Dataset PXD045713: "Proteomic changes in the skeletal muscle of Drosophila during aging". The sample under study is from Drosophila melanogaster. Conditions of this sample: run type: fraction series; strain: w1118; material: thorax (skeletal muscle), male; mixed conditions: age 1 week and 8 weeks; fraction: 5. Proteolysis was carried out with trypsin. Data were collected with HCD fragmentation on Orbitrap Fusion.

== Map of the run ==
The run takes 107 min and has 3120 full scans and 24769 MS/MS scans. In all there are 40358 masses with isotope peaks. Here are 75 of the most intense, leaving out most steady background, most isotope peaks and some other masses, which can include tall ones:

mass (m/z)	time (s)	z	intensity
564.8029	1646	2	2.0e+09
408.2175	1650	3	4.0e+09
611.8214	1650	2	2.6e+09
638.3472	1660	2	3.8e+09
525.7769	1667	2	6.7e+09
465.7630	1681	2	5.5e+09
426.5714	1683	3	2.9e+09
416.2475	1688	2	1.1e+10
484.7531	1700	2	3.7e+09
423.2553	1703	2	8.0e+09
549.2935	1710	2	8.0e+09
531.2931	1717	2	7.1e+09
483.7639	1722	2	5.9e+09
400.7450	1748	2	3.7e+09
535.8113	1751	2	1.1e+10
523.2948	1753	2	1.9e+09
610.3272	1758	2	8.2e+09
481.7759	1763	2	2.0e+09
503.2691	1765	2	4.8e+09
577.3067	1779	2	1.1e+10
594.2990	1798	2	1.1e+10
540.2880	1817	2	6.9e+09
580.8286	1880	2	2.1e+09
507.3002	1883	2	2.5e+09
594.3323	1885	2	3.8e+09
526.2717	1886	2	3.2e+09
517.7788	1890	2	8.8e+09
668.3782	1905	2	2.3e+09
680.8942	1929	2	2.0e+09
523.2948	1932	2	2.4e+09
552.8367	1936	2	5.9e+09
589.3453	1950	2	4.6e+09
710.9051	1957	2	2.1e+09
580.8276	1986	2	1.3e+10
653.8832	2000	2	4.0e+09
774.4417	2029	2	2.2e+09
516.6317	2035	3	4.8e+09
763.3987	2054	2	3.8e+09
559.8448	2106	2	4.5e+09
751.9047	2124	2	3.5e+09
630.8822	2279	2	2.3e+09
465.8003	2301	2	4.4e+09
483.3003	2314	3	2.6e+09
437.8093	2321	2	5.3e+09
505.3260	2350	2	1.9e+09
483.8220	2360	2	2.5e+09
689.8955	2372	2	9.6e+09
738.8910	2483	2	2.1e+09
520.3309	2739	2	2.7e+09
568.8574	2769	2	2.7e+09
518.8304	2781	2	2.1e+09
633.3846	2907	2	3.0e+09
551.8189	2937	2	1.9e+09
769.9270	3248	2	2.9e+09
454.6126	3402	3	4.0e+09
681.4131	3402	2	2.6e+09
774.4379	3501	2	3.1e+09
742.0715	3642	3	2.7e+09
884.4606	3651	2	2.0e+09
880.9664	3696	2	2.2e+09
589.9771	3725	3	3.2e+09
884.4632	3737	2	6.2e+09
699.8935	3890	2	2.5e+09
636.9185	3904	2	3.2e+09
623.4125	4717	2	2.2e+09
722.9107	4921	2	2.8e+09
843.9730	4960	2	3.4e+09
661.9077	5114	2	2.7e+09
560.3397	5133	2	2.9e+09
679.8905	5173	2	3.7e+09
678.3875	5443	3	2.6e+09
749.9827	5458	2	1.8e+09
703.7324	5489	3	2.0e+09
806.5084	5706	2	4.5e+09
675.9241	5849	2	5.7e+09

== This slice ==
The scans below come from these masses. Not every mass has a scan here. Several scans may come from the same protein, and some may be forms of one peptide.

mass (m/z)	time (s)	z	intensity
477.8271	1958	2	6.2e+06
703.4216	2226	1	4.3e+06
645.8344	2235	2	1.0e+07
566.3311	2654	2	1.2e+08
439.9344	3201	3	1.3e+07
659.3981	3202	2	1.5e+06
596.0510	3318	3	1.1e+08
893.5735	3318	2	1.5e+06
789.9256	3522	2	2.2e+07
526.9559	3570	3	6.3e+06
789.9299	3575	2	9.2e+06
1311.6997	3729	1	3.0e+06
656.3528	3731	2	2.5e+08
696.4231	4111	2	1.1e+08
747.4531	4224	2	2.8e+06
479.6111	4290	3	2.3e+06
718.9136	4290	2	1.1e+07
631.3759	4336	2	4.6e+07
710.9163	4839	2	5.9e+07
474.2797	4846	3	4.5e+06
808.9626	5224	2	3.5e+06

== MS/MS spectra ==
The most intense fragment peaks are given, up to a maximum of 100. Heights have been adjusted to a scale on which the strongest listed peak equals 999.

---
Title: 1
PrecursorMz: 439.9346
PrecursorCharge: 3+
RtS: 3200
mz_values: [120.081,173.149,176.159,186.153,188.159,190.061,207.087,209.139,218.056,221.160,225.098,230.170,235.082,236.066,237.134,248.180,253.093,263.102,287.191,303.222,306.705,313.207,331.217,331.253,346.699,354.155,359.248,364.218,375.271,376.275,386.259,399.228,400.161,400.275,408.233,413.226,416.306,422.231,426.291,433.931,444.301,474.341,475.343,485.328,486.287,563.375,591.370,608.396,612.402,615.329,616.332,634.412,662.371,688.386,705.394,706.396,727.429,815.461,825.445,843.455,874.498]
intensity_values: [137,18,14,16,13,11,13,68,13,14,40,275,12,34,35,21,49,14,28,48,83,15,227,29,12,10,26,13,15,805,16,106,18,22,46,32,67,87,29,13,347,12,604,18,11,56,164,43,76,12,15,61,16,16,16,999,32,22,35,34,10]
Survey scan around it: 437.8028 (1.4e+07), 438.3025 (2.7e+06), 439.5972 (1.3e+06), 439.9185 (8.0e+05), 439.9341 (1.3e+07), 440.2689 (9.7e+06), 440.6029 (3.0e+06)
Matched peaks: immonium F 120.081, internal-HV-CO 209.139, internal-DH-CO 225.098, intact tag 230.170, internal-HV 237.134, internal-DH 253.093, internal-FD 263.102, a1 303.222, y3++ 306.705, b1 331.217, y1-NH3 359.248, y4++ 364.218, y1 376.275, internal-FDH 400.161, b5-H2O++ 413.226, a2 416.306, b5++ 422.231, b2-H2O 426.291, precursor-H2O+++ 433.931, b2 444.301, y2 475.343, a3 563.375, b3 591.370, y3 612.402, b4-H2O 688.386, b4 706.396, y4 727.429, a5 815.461, b5-H2O 825.445, b5 843.455, y5 874.498
First choice: [TMT6plex]-TLFDHVK[TMT6plex] - confident, 99%

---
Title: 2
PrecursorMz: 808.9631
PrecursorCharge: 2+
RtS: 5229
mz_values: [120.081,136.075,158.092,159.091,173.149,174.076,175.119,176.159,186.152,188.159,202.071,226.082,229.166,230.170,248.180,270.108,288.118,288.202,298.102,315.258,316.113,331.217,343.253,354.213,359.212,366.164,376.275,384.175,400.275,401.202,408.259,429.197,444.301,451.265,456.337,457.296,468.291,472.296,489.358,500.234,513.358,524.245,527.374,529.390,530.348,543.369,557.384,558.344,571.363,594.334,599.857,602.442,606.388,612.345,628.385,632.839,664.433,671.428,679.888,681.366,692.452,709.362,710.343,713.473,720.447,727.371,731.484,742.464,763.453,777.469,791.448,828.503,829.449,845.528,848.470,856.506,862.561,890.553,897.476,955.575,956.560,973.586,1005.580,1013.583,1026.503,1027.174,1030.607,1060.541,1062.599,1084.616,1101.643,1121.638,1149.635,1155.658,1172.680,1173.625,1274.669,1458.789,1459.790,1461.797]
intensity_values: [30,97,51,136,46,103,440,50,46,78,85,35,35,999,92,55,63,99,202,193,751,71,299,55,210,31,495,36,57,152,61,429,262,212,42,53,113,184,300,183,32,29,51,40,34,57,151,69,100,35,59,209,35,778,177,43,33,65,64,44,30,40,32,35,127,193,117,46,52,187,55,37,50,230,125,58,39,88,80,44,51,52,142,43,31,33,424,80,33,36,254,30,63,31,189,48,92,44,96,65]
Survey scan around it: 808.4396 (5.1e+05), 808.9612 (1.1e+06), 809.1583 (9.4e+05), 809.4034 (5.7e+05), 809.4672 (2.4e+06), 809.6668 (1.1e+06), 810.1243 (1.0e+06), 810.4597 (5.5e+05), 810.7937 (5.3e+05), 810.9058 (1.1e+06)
Matched peaks: immonium Y 136.075, y1-NH3 158.092, y1 175.119, intact tag 230.170, a1 315.258, b1 343.253, y3-NH3 354.213, b2 444.301, y4-NH3 451.265, y4 468.291, a3 529.390, b3 557.384, y6-H2O 594.334, y6 612.345, a4 692.452, y7-H2O 709.362, y7-NH3 710.343, b4 720.447, y7 727.371, b5 777.469, a6 862.561, b6 890.553, y9 897.476, b7 1005.580, y10 1060.541, b8 1062.599, a9 1121.638, b9 1149.635, y11 1173.625, y12 1274.669
First choice: [TMT6plex]-LTLYGIDGSPPVR - confident, 99%

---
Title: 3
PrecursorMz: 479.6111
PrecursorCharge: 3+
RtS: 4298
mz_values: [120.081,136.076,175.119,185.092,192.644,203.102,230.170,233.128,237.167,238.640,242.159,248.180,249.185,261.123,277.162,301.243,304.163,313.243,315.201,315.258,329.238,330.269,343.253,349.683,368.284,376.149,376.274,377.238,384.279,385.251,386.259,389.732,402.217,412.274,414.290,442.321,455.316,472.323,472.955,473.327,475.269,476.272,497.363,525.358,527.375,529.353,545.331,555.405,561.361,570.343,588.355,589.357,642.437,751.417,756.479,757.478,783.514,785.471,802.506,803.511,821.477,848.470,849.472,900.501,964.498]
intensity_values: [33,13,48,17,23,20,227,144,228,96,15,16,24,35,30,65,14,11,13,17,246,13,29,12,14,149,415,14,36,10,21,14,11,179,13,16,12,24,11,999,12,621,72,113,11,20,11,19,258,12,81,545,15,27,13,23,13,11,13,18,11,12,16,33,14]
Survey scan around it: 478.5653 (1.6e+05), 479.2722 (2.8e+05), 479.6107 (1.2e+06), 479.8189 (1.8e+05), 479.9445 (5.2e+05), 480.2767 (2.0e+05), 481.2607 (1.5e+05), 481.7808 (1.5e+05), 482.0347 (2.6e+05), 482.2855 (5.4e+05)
Matched peaks: immonium Y 136.076, intact tag 230.170, internal-PY-CO 233.128, y2++ 237.167, internal-PY 261.123, a1 301.243, b1 329.238, internal-PYD 376.149, y1 376.274, b2-CH4SO 412.274, y2-H2O 455.316, y2 473.327, b2 476.272, b3-CH4SO 525.358, a3 561.361, y3-H2O 570.343, y3 588.355, b3 589.357, y4 751.417, b5-CH4SO 785.471, a5 821.477, y5 848.470, b5 849.472, b6-CH4SO 900.501, b6 964.498
First choice: [TMT6plex]-VM[Oxidation]LPYDPK[TMT6plex] - confident, 99%

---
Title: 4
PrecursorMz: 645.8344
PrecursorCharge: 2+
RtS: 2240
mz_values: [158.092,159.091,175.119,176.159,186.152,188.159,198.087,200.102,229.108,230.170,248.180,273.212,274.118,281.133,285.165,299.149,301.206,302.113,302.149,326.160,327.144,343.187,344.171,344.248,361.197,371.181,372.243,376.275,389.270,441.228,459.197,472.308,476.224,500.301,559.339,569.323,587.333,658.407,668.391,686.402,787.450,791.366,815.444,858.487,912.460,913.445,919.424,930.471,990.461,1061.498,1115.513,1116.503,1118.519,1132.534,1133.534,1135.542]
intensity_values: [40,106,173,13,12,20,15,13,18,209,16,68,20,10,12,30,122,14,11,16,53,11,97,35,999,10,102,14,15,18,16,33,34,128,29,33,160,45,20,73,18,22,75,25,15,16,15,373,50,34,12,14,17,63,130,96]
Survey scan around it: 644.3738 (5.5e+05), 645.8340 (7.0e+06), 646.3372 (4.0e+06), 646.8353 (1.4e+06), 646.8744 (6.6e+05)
Matched peaks: y1-NH3 158.092, immonium W 159.091, y1 175.119, internal-AQ 200.102, intact tag 230.170, a1 273.212, internal-DW-CO 274.118, b1 301.206, internal-DW 302.113, y2-H2O 343.187, y2-NH3 344.171, a2 344.248, y2 361.197, b2 372.243, y3-NH3 459.197, a3 472.308, y3 476.224, b3 500.301, a4 559.339, b4-H2O 569.323, b4 587.333, a5 658.407, b5-H2O 668.391, b5 686.402, a6 787.450, y6 791.366, b6 815.444, b7-H2O 912.460, b7-NH3 913.445, y7 919.424, b7 930.471, y8 990.461
First choice: [TMT6plex]-AAQSVEDWR - confident, 99%

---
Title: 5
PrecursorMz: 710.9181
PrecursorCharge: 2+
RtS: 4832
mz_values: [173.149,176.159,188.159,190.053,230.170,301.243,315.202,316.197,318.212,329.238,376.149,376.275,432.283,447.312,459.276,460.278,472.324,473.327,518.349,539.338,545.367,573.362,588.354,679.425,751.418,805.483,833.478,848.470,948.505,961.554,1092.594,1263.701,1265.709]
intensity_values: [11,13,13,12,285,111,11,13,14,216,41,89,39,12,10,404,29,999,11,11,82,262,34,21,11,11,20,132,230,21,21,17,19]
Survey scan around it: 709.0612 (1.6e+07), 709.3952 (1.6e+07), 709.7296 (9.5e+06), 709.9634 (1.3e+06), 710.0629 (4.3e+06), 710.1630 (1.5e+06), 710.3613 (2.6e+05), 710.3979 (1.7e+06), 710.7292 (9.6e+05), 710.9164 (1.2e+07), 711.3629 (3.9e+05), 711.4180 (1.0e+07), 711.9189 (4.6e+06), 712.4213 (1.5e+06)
Relative to scan 3, this peptide measures about 15.99 Da lighter. Recurring here: that scan's b1, y1, y2, y3, y4 and y5. Shifted by that mass: scan 3's b2 to 460.278, b3 to 573.362, b5 to 833.478, b6 to 948.505.
Matched peaks: intact tag 230.170, a1 301.243, b1 329.238, internal-PYD 376.149, y1 376.275, a2 432.283, b2 460.278, y2 473.327, a3 545.367, b3 573.362, y3 588.354, y4 751.418, a5 805.483, b5 833.478, y5 848.470, b6 948.505, y6 961.554, y7 1092.594
First choice: [TMT6plex]-VMLPYDPK[TMT6plex] - confident, 99%

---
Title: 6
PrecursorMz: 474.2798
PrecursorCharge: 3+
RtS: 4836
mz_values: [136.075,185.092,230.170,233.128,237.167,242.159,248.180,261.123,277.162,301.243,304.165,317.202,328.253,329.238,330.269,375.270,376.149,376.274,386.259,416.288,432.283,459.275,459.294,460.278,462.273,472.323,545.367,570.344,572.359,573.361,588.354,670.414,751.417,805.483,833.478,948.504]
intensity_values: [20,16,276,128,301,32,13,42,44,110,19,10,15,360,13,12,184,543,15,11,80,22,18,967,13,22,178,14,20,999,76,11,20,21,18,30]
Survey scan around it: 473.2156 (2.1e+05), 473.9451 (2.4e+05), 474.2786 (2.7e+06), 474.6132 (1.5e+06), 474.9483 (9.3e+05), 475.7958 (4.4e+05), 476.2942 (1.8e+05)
Same neutral mass as scan 5, at another charge and at about the same time. The peaks in common include that scan's b1, b2, b3, b5, b6, y1, y3 and y4.
Matched peaks: immonium Y 136.075, intact tag 230.170, internal-PY-CO 233.128, y2++ 237.167, internal-PY 261.123, a1 301.243, b1 329.238, internal-PYD 376.149, y1 376.274, a2 432.283, b2 460.278, a3 545.367, y3-H2O 570.344, b3 573.361, y3 588.354, b4 670.414, y4 751.417, a5 805.483, b5 833.478, b6 948.504
First choice: [TMT6plex]-VMLPYDPK[TMT6plex] - confident, 99%

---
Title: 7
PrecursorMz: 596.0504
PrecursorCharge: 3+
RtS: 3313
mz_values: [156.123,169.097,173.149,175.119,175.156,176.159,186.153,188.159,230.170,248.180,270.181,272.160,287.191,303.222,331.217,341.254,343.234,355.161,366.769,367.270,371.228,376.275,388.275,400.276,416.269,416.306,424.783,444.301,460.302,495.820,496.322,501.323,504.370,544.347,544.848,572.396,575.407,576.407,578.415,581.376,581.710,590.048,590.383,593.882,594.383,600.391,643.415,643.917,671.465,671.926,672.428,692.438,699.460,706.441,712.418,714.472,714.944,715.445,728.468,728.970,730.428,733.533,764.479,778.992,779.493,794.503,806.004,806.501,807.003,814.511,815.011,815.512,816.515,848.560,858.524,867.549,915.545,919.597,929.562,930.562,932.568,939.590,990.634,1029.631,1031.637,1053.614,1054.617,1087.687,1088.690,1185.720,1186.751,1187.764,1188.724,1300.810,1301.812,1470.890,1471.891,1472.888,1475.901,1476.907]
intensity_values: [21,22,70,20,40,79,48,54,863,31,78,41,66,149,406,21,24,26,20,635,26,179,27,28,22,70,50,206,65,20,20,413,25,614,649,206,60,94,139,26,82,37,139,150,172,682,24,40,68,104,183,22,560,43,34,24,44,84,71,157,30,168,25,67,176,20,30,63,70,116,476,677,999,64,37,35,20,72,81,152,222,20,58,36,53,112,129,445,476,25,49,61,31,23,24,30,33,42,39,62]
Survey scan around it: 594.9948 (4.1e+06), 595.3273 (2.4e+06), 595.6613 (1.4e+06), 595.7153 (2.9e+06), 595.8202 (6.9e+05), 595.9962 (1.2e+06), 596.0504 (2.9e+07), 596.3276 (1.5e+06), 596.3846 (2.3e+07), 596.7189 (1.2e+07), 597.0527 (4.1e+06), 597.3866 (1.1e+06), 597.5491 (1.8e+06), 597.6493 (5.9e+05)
Matched peaks: internal-PA 169.097, intact tag 230.170, internal-LGV 270.181, a1 303.222, b1 331.217, internal-PAAD 355.161, y2++ 367.270, y1 376.275, y3-NH3++ 416.269, a2 416.306, y3++ 424.783, b2 444.301, y4++ 460.302, y5++ 495.820, y5++ iso1 496.322, b3 501.323, y6++ 544.347, y6++ iso1 544.848, a4 572.396, precursor-H2O+++ 590.048, y7++ 593.882, y7++ iso1 594.383, b4 600.391, y8++ 643.415, a5 671.465, y9++ 671.926, b5 699.460, internal-PAADK[TMT6plex] 712.418, y10++ 728.468, y2 733.533, y3 848.560, b7 867.549, y4 919.597, y5 990.634, b9 1053.614, b9 iso1 1054.617, y6 1087.687, y6 iso1 1088.690, y7 1186.751, y7 iso1 1187.764
First choice: [TMT6plex]-TLGVVPAADK[TMT6plex]K[TMT6plex] - confident, 99%

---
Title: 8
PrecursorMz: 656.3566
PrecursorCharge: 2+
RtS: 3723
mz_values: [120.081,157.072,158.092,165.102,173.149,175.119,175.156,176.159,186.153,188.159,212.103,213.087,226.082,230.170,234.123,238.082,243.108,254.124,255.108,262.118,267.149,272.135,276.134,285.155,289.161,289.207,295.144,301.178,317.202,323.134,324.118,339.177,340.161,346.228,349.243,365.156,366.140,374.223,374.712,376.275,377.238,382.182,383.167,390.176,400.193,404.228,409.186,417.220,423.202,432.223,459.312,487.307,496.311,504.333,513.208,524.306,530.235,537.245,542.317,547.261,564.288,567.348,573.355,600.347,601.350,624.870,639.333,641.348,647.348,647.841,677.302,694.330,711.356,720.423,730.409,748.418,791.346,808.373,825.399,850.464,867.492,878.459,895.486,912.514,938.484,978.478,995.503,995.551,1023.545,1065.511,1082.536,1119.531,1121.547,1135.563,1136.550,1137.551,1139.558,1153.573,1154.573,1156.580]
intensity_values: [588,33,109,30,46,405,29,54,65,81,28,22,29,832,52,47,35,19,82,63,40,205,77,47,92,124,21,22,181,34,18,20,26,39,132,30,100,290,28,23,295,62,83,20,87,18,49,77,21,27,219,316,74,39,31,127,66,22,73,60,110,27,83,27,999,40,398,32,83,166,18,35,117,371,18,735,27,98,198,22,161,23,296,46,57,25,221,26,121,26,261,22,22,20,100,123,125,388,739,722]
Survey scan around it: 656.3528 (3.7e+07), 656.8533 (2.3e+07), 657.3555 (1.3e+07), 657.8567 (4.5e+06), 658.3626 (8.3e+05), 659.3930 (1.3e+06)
Matched peaks: immonium F 120.081, y1-NH3 158.092, y1 175.119, intact tag 230.170, internal-NF-CO 234.123, internal-QN 243.108, internal-NF 262.118, internal-FF-CO 267.149, y2-NH3 272.135, internal-FQ 276.134, internal-GIN 285.155, y2 289.161, a1 289.207, internal-FF 295.144, b1 317.202, a2 346.228, b2 374.223, internal-FQN 390.176, y3-NH3 400.193, internal-NFF 409.186, y3 417.220, internal-FFQ 423.202, internal-GINF 432.223, a3 459.312, b3 487.307, internal-NFFQ 537.245, y4-NH3 547.261, y4 564.288, a4 573.355, b4 601.350, precursor-H2O++ 647.348, precursor-NH3++ 647.841, y5-NH3 694.330, y5 711.356, a5 720.423, b5-H2O 730.409, b5 748.418, y6-NH3 808.373, y6 825.399, a6 867.492, b6-NH3 878.459, b6 895.486, y7 938.484, y8-NH3 978.478, y8 995.503, a7 995.551, b7 1023.545
First choice: [TMT6plex]-SGINFFQNR - probable, 90%

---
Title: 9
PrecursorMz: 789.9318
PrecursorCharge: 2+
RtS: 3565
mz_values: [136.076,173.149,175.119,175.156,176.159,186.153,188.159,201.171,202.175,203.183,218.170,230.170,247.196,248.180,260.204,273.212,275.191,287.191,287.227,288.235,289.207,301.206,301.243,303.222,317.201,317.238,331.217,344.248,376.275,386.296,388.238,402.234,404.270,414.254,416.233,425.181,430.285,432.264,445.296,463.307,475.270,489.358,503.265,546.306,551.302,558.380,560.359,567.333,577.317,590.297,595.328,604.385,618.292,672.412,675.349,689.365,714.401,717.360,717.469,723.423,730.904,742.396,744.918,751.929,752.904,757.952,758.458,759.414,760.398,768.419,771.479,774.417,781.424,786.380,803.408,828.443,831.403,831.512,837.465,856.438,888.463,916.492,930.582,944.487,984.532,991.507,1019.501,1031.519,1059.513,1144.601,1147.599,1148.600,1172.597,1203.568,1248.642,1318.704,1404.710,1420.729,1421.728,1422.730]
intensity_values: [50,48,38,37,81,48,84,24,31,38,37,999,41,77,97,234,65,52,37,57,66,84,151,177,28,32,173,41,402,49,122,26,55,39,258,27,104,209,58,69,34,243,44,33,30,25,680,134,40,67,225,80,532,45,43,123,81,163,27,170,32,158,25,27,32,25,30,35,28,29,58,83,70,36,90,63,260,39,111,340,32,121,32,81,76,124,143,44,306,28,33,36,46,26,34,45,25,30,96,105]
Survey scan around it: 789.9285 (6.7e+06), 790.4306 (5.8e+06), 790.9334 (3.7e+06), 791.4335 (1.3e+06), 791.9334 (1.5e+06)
Matched peaks: immonium Y 136.076, intact tag 230.170, a1 303.222, b1 331.217, y1 376.275, a2 404.270, b2-H2O 414.254, internal-YFN 425.181, b2 432.264, y2-H2O 445.296, y2 463.307, y3 560.359, a3 567.333, b3-H2O 577.317, b3 595.328, a4 714.401, y4 723.423, b4 742.396, precursor-NH3++ 781.424, a5 828.443, y5 837.465, b5 856.438, y6 984.532, a6 991.507, b6 1019.501, y7 1147.599, y7 iso1 1148.600, y8 1248.642
First choice: [TMT6plex]-TTYFNYPSK[TMT6plex] - confident, 99%

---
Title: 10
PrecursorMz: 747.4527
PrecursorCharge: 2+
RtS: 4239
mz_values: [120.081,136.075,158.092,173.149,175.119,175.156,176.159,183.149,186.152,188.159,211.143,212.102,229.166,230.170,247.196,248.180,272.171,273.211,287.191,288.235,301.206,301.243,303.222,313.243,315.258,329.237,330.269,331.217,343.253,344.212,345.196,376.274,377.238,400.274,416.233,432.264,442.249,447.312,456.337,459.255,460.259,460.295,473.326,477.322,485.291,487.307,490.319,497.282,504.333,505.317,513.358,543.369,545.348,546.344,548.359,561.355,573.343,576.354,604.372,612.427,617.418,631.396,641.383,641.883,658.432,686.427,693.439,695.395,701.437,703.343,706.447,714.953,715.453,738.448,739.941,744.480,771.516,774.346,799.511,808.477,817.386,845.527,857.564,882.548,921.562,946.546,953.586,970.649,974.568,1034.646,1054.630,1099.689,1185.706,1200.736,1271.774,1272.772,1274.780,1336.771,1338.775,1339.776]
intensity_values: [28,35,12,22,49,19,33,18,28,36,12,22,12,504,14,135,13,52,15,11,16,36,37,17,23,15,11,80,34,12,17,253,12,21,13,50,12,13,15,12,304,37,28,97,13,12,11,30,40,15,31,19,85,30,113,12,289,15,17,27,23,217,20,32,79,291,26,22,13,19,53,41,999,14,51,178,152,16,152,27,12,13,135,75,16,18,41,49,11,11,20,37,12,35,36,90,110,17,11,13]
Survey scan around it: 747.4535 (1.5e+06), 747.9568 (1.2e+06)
Matched peaks: intact tag 230.170, a1 303.222, b1 331.217, y1 376.274, a2 432.264, b2-H2O 442.249, b2 460.259, y2-NH3 460.295, y2 477.322, a3 545.348, y3 548.359, b3 573.343, y4-CH4SO 631.396, a4 658.432, b4 686.427, y4 695.395, precursor-CH4SO++ 715.453, precursor-H2O++ 738.448, y5-CH4SO 744.480, a5 771.516, b5 799.511, y5 808.477, y6-CH4SO 857.564, b6-CH4SO 882.548, y6 921.562, b6 946.546, b7-CH4SO 953.586, y7-CH4SO 970.649, y7 1034.646, b8-CH4SO 1054.630, y8-CH4SO 1099.689
First choice: [TMT6plex]-TEIIIM[Oxidation]ATK[TMT6plex] - confident, 99%

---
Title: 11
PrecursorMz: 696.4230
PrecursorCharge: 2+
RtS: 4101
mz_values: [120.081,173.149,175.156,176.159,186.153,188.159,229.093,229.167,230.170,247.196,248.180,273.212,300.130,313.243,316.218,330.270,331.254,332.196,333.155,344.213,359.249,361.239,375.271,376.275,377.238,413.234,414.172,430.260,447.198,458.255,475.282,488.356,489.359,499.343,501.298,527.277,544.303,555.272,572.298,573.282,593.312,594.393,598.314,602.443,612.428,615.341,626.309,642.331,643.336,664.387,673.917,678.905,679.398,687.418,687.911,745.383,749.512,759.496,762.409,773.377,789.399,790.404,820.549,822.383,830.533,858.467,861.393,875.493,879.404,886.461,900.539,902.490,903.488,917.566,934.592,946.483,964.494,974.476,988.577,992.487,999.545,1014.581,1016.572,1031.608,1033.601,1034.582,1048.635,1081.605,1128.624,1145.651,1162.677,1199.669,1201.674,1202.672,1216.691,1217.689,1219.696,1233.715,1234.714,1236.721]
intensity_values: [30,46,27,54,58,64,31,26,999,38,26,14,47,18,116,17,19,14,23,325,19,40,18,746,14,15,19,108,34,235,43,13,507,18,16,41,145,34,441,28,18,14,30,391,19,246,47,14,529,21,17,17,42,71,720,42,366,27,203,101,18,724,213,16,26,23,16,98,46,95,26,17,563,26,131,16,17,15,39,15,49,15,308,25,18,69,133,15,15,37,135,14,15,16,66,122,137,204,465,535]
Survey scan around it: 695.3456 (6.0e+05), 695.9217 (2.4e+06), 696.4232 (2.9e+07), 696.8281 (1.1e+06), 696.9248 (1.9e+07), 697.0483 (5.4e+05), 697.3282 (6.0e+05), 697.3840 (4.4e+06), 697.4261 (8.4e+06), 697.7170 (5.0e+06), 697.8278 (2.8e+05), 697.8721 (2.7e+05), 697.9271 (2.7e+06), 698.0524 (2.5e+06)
Matched peaks: immonium F 120.081, internal-NN 229.093, intact tag 230.170, internal-NNA 300.130, a1 316.218, internal-AFL 332.196, internal-NAF 333.155, b1 344.213, y1-NH3 359.249, y1 376.275, a2 430.260, internal-NNAF 447.198, b2 458.255, y2 489.359, a3 544.303, b3-NH3 555.272, b3 572.298, y3 602.443, a4 615.341, b4-NH3 626.309, b4 643.336, precursor-H2O++ 687.418, precursor-NH3++ 687.911, y4 749.512, a5 762.409, b5-NH3 773.377, b5 790.404, y5 820.549, a6 875.493, b6-NH3 886.461, b6 903.488, y6-NH3 917.566, y6 934.592, a7 988.577, b7-NH3 999.545, b7 1016.572, y7-NH3 1031.608, y7 1048.635
First choice: [TMT6plex]-NNNAFLLK[TMT6plex] - confident, 99%

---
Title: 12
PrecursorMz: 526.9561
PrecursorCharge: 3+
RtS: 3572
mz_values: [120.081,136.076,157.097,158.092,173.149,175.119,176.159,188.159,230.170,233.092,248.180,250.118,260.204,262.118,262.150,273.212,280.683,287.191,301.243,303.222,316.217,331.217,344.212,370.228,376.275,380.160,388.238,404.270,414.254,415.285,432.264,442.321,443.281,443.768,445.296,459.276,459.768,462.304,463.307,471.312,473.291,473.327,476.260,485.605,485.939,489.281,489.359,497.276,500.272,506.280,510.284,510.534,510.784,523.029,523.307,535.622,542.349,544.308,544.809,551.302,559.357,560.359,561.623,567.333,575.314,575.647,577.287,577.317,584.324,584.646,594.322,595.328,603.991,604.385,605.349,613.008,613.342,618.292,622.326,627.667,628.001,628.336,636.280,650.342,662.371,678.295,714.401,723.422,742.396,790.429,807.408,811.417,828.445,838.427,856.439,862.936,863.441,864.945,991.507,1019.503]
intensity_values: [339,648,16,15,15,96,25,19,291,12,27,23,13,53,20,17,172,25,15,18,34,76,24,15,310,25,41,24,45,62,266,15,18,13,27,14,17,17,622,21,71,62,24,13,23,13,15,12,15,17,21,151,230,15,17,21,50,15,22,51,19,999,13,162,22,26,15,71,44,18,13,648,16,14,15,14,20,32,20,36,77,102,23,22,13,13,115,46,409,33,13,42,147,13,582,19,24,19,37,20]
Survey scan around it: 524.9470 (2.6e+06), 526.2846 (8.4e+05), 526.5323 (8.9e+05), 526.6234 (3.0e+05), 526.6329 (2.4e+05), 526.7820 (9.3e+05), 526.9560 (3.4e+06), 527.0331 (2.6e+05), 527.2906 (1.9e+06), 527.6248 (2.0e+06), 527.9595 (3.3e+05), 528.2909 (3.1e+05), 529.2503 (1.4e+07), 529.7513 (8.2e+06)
Same neutral mass as scan 9, at another charge and at about the same time. Recurring here: that scan's b3, b4, b5, b6, y1, y2, y3 and y4.
Matched peaks: immonium F 120.081, immonium Y 136.076, intact tag 230.170, internal-FN 262.118, y3++ 280.683, a1 303.222, b1 331.217, y1 376.275, a2 404.270, b2-H2O 414.254, b2 432.264, y2-H2O 445.296, y2 463.307, y3-H2O 542.349, y3 560.359, a3 567.333, b3-H2O 577.317, b3 595.328, a4 714.401, y4 723.422, b4 742.396, a5 828.445, b5-H2O 838.427, b5 856.439, a6 991.507, b6 1019.503
First choice: [TMT6plex]-TTYFNYPSK[TMT6plex] - confident, 99%

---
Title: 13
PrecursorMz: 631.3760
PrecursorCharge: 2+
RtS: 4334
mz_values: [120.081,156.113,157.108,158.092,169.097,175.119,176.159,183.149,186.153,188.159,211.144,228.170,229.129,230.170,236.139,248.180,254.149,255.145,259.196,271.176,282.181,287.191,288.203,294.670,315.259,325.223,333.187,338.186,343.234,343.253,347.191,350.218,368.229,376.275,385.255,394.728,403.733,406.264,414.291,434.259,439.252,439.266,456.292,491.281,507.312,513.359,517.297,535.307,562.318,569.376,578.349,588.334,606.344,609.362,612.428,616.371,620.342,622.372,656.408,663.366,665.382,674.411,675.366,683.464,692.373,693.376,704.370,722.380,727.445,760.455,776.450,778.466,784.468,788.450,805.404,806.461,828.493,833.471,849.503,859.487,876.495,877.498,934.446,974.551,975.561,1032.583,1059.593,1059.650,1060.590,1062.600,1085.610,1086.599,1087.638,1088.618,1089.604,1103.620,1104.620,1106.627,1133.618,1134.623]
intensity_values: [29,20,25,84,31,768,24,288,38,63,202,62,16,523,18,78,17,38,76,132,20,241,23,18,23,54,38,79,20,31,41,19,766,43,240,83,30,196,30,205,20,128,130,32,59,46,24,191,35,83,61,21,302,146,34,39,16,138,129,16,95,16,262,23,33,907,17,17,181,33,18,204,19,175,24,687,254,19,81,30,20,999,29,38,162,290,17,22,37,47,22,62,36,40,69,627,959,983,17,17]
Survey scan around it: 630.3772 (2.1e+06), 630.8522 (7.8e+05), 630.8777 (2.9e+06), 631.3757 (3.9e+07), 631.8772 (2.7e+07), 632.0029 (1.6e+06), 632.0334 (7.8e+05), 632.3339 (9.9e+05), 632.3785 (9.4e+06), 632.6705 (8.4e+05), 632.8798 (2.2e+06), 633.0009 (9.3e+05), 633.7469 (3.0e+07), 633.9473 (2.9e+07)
Matched peaks: immonium F 120.081, y1-H2O 157.108, y1-NH3 158.092, internal-AP 169.097, y1 175.119, internal-PI-CO 183.149, internal-PI 211.144, intact tag 230.170, a1 259.196, y2-NH3 271.176, internal-LAP 282.181, b1 287.191, y2 288.203, y3-NH3 368.229, y3 385.255, a2 406.264, b2 434.259, y4-NH3 439.266, y4 456.292, a3 507.312, b3-H2O 517.297, b3 535.307, y5 569.376, a4 578.349, b4-H2O 588.334, b4 606.344, precursor-H2O++ 622.372, y6 656.408, a5 665.382, b5-H2O 675.366, b5 693.376, y7 727.445, a6 778.466, b6-H2O 788.450, b6 806.461, y8 828.493, a7 849.503, b7-H2O 859.487, b7 877.498, b8 974.551, y9 975.561, b9 1087.638
First choice: [TMT6plex]-GFTASLAPIR - confident, 99%

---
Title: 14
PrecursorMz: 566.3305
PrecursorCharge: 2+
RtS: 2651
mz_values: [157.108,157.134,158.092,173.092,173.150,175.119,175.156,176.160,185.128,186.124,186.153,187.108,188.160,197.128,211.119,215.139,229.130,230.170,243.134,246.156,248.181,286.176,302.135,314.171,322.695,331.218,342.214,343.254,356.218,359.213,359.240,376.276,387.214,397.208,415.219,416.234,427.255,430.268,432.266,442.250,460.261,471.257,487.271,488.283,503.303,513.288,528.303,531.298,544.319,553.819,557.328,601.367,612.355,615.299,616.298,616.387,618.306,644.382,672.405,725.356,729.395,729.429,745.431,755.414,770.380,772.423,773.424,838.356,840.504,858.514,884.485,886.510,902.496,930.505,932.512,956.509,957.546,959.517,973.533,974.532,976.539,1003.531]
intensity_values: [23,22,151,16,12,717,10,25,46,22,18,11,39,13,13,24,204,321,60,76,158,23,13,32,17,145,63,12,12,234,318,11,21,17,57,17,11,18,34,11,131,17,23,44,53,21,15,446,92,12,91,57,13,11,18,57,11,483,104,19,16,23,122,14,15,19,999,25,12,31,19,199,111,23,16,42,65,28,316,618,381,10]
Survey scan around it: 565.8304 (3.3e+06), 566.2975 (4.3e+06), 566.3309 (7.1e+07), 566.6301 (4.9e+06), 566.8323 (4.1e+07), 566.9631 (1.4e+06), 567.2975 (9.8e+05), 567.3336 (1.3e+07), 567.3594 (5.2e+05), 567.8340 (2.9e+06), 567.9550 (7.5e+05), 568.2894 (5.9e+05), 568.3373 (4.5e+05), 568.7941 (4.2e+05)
Matched peaks: y1-H2O 157.108, internal-AL-CO 157.134, y1-NH3 158.092, internal-TA 173.092, y1 175.119, internal-AL 185.128, internal-LE-CO 215.139, y2-NH3 229.130, intact tag 230.170, internal-LE 243.134, y2 246.156, internal-TAL 286.176, internal-ALE 314.171, a1 331.218, y3-NH3 342.214, internal-LEI 356.218, b1 359.213, y3 359.240, internal-TALE 415.219, internal-ALEI 427.255, a2 432.266, b2-H2O 442.250, b2 460.261, y4-NH3 471.257, y4 488.283, a3 503.303, b3-H2O 513.288, b3 531.298, precursor-H2O++ 557.328, y5 601.367, a4 616.387, b4 644.382, y6 672.405, a5 745.431, b5-H2O 755.414, b5 773.424, a6 858.514, b6 886.510, b7 957.546
First choice: [TMT6plex]-ETALEIAR - confident, 99%

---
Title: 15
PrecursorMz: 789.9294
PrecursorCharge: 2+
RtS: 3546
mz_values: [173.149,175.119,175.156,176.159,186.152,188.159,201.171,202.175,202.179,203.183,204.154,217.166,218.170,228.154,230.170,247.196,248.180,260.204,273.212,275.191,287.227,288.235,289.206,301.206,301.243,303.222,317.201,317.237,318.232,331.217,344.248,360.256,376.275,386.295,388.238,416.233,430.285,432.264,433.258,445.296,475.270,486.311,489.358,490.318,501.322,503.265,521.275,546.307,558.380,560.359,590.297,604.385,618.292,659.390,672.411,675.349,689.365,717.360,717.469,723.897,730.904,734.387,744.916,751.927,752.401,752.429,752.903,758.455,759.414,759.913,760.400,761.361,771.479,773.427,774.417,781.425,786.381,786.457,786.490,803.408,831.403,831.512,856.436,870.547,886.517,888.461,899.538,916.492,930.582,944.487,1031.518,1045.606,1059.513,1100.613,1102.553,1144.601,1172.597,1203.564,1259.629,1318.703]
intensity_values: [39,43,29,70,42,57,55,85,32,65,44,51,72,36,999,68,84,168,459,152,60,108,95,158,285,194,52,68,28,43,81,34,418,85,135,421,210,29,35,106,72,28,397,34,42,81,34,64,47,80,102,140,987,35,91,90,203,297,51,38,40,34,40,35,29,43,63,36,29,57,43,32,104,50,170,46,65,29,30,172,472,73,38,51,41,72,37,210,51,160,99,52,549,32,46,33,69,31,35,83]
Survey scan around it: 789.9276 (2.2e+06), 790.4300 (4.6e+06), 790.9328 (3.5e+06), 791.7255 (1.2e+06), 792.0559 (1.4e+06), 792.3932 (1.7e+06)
Same neutral mass as scan 12, at another charge and at about the same time. Recurring here: that scan's b1, b2, b5, y1 and y3.
Matched peaks: intact tag 230.170, a1 303.222, b1 331.217, y1 376.275, b2 432.264, y2-H2O 445.296, y3 560.359, b5 856.436
First choice: [TMT6plex]-TTYFNYPSK[TMT6plex] - probable, 90%

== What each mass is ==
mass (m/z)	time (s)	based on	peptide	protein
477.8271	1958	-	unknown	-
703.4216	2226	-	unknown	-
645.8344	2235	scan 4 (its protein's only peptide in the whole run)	[TMT6plex]-AAQSVEDWR	Ehbp1 (rests on one peptide)
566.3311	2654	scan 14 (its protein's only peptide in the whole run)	[TMT6plex]-ETALEIAR	NADP-retinol dehydrogenase (C1C590) (rests on one peptide)
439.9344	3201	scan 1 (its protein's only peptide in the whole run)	[TMT6plex]-TLFDHVK[TMT6plex]	Acbp-Ank (rests on one peptide)
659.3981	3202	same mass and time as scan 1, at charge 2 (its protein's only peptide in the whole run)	[TMT6plex]-TLFDHVK[TMT6plex]	Acbp-Ank (rests on one peptide)
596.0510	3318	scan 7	[TMT6plex]-TLGVVPAADK[TMT6plex]K[TMT6plex]	RpL28
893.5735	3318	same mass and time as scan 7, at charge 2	[TMT6plex]-TLGVVPAADK[TMT6plex]K[TMT6plex]	RpL28
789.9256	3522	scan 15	[TMT6plex]-TTYFNYPSK[TMT6plex]	Ald1
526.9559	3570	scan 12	[TMT6plex]-TTYFNYPSK[TMT6plex]	Ald1
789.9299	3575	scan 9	[TMT6plex]-TTYFNYPSK[TMT6plex]	Ald1
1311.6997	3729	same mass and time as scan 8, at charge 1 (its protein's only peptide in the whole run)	[TMT6plex]-SGINFFQNR	IP16861p (A2RVF1) (rests on one peptide)
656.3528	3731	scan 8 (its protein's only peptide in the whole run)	[TMT6plex]-SGINFFQNR	IP16861p (A2RVF1) (rests on one peptide)
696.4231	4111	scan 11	[TMT6plex]-NNNAFLLK[TMT6plex]	RpL28
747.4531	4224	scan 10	[TMT6plex]-TEIIIM[Oxidation]ATK[TMT6plex]	RpS3
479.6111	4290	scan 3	[TMT6plex]-VM[Oxidation]LPYDPK[TMT6plex]	RpS3
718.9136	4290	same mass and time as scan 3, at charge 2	[TMT6plex]-VM[Oxidation]LPYDPK[TMT6plex]	RpS3
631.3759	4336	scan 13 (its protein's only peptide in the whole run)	[TMT6plex]-GFTASLAPIR	Agpat3 (rests on one peptide)
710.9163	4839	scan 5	[TMT6plex]-VMLPYDPK[TMT6plex]	RpS3
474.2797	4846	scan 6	[TMT6plex]-VMLPYDPK[TMT6plex]	RpS3
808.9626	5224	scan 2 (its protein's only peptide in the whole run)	[TMT6plex]-LTLYGIDGSPPVR	GstE3 (rests on one peptide)

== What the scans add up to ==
- Scans 3, 5, 6 and 10: 2 peptides of Small ribosomal subunit protein uS3 (RpS3, Q06559). These scans cover residues 48-56 and 190-197 of its 246 residues.
- Scans 7 and 11: 2 peptides of Large ribosomal subunit protein eL28 (RpL28, Q9VZS5). These scans cover residues 14-21 and 52-62 of its 144 residues.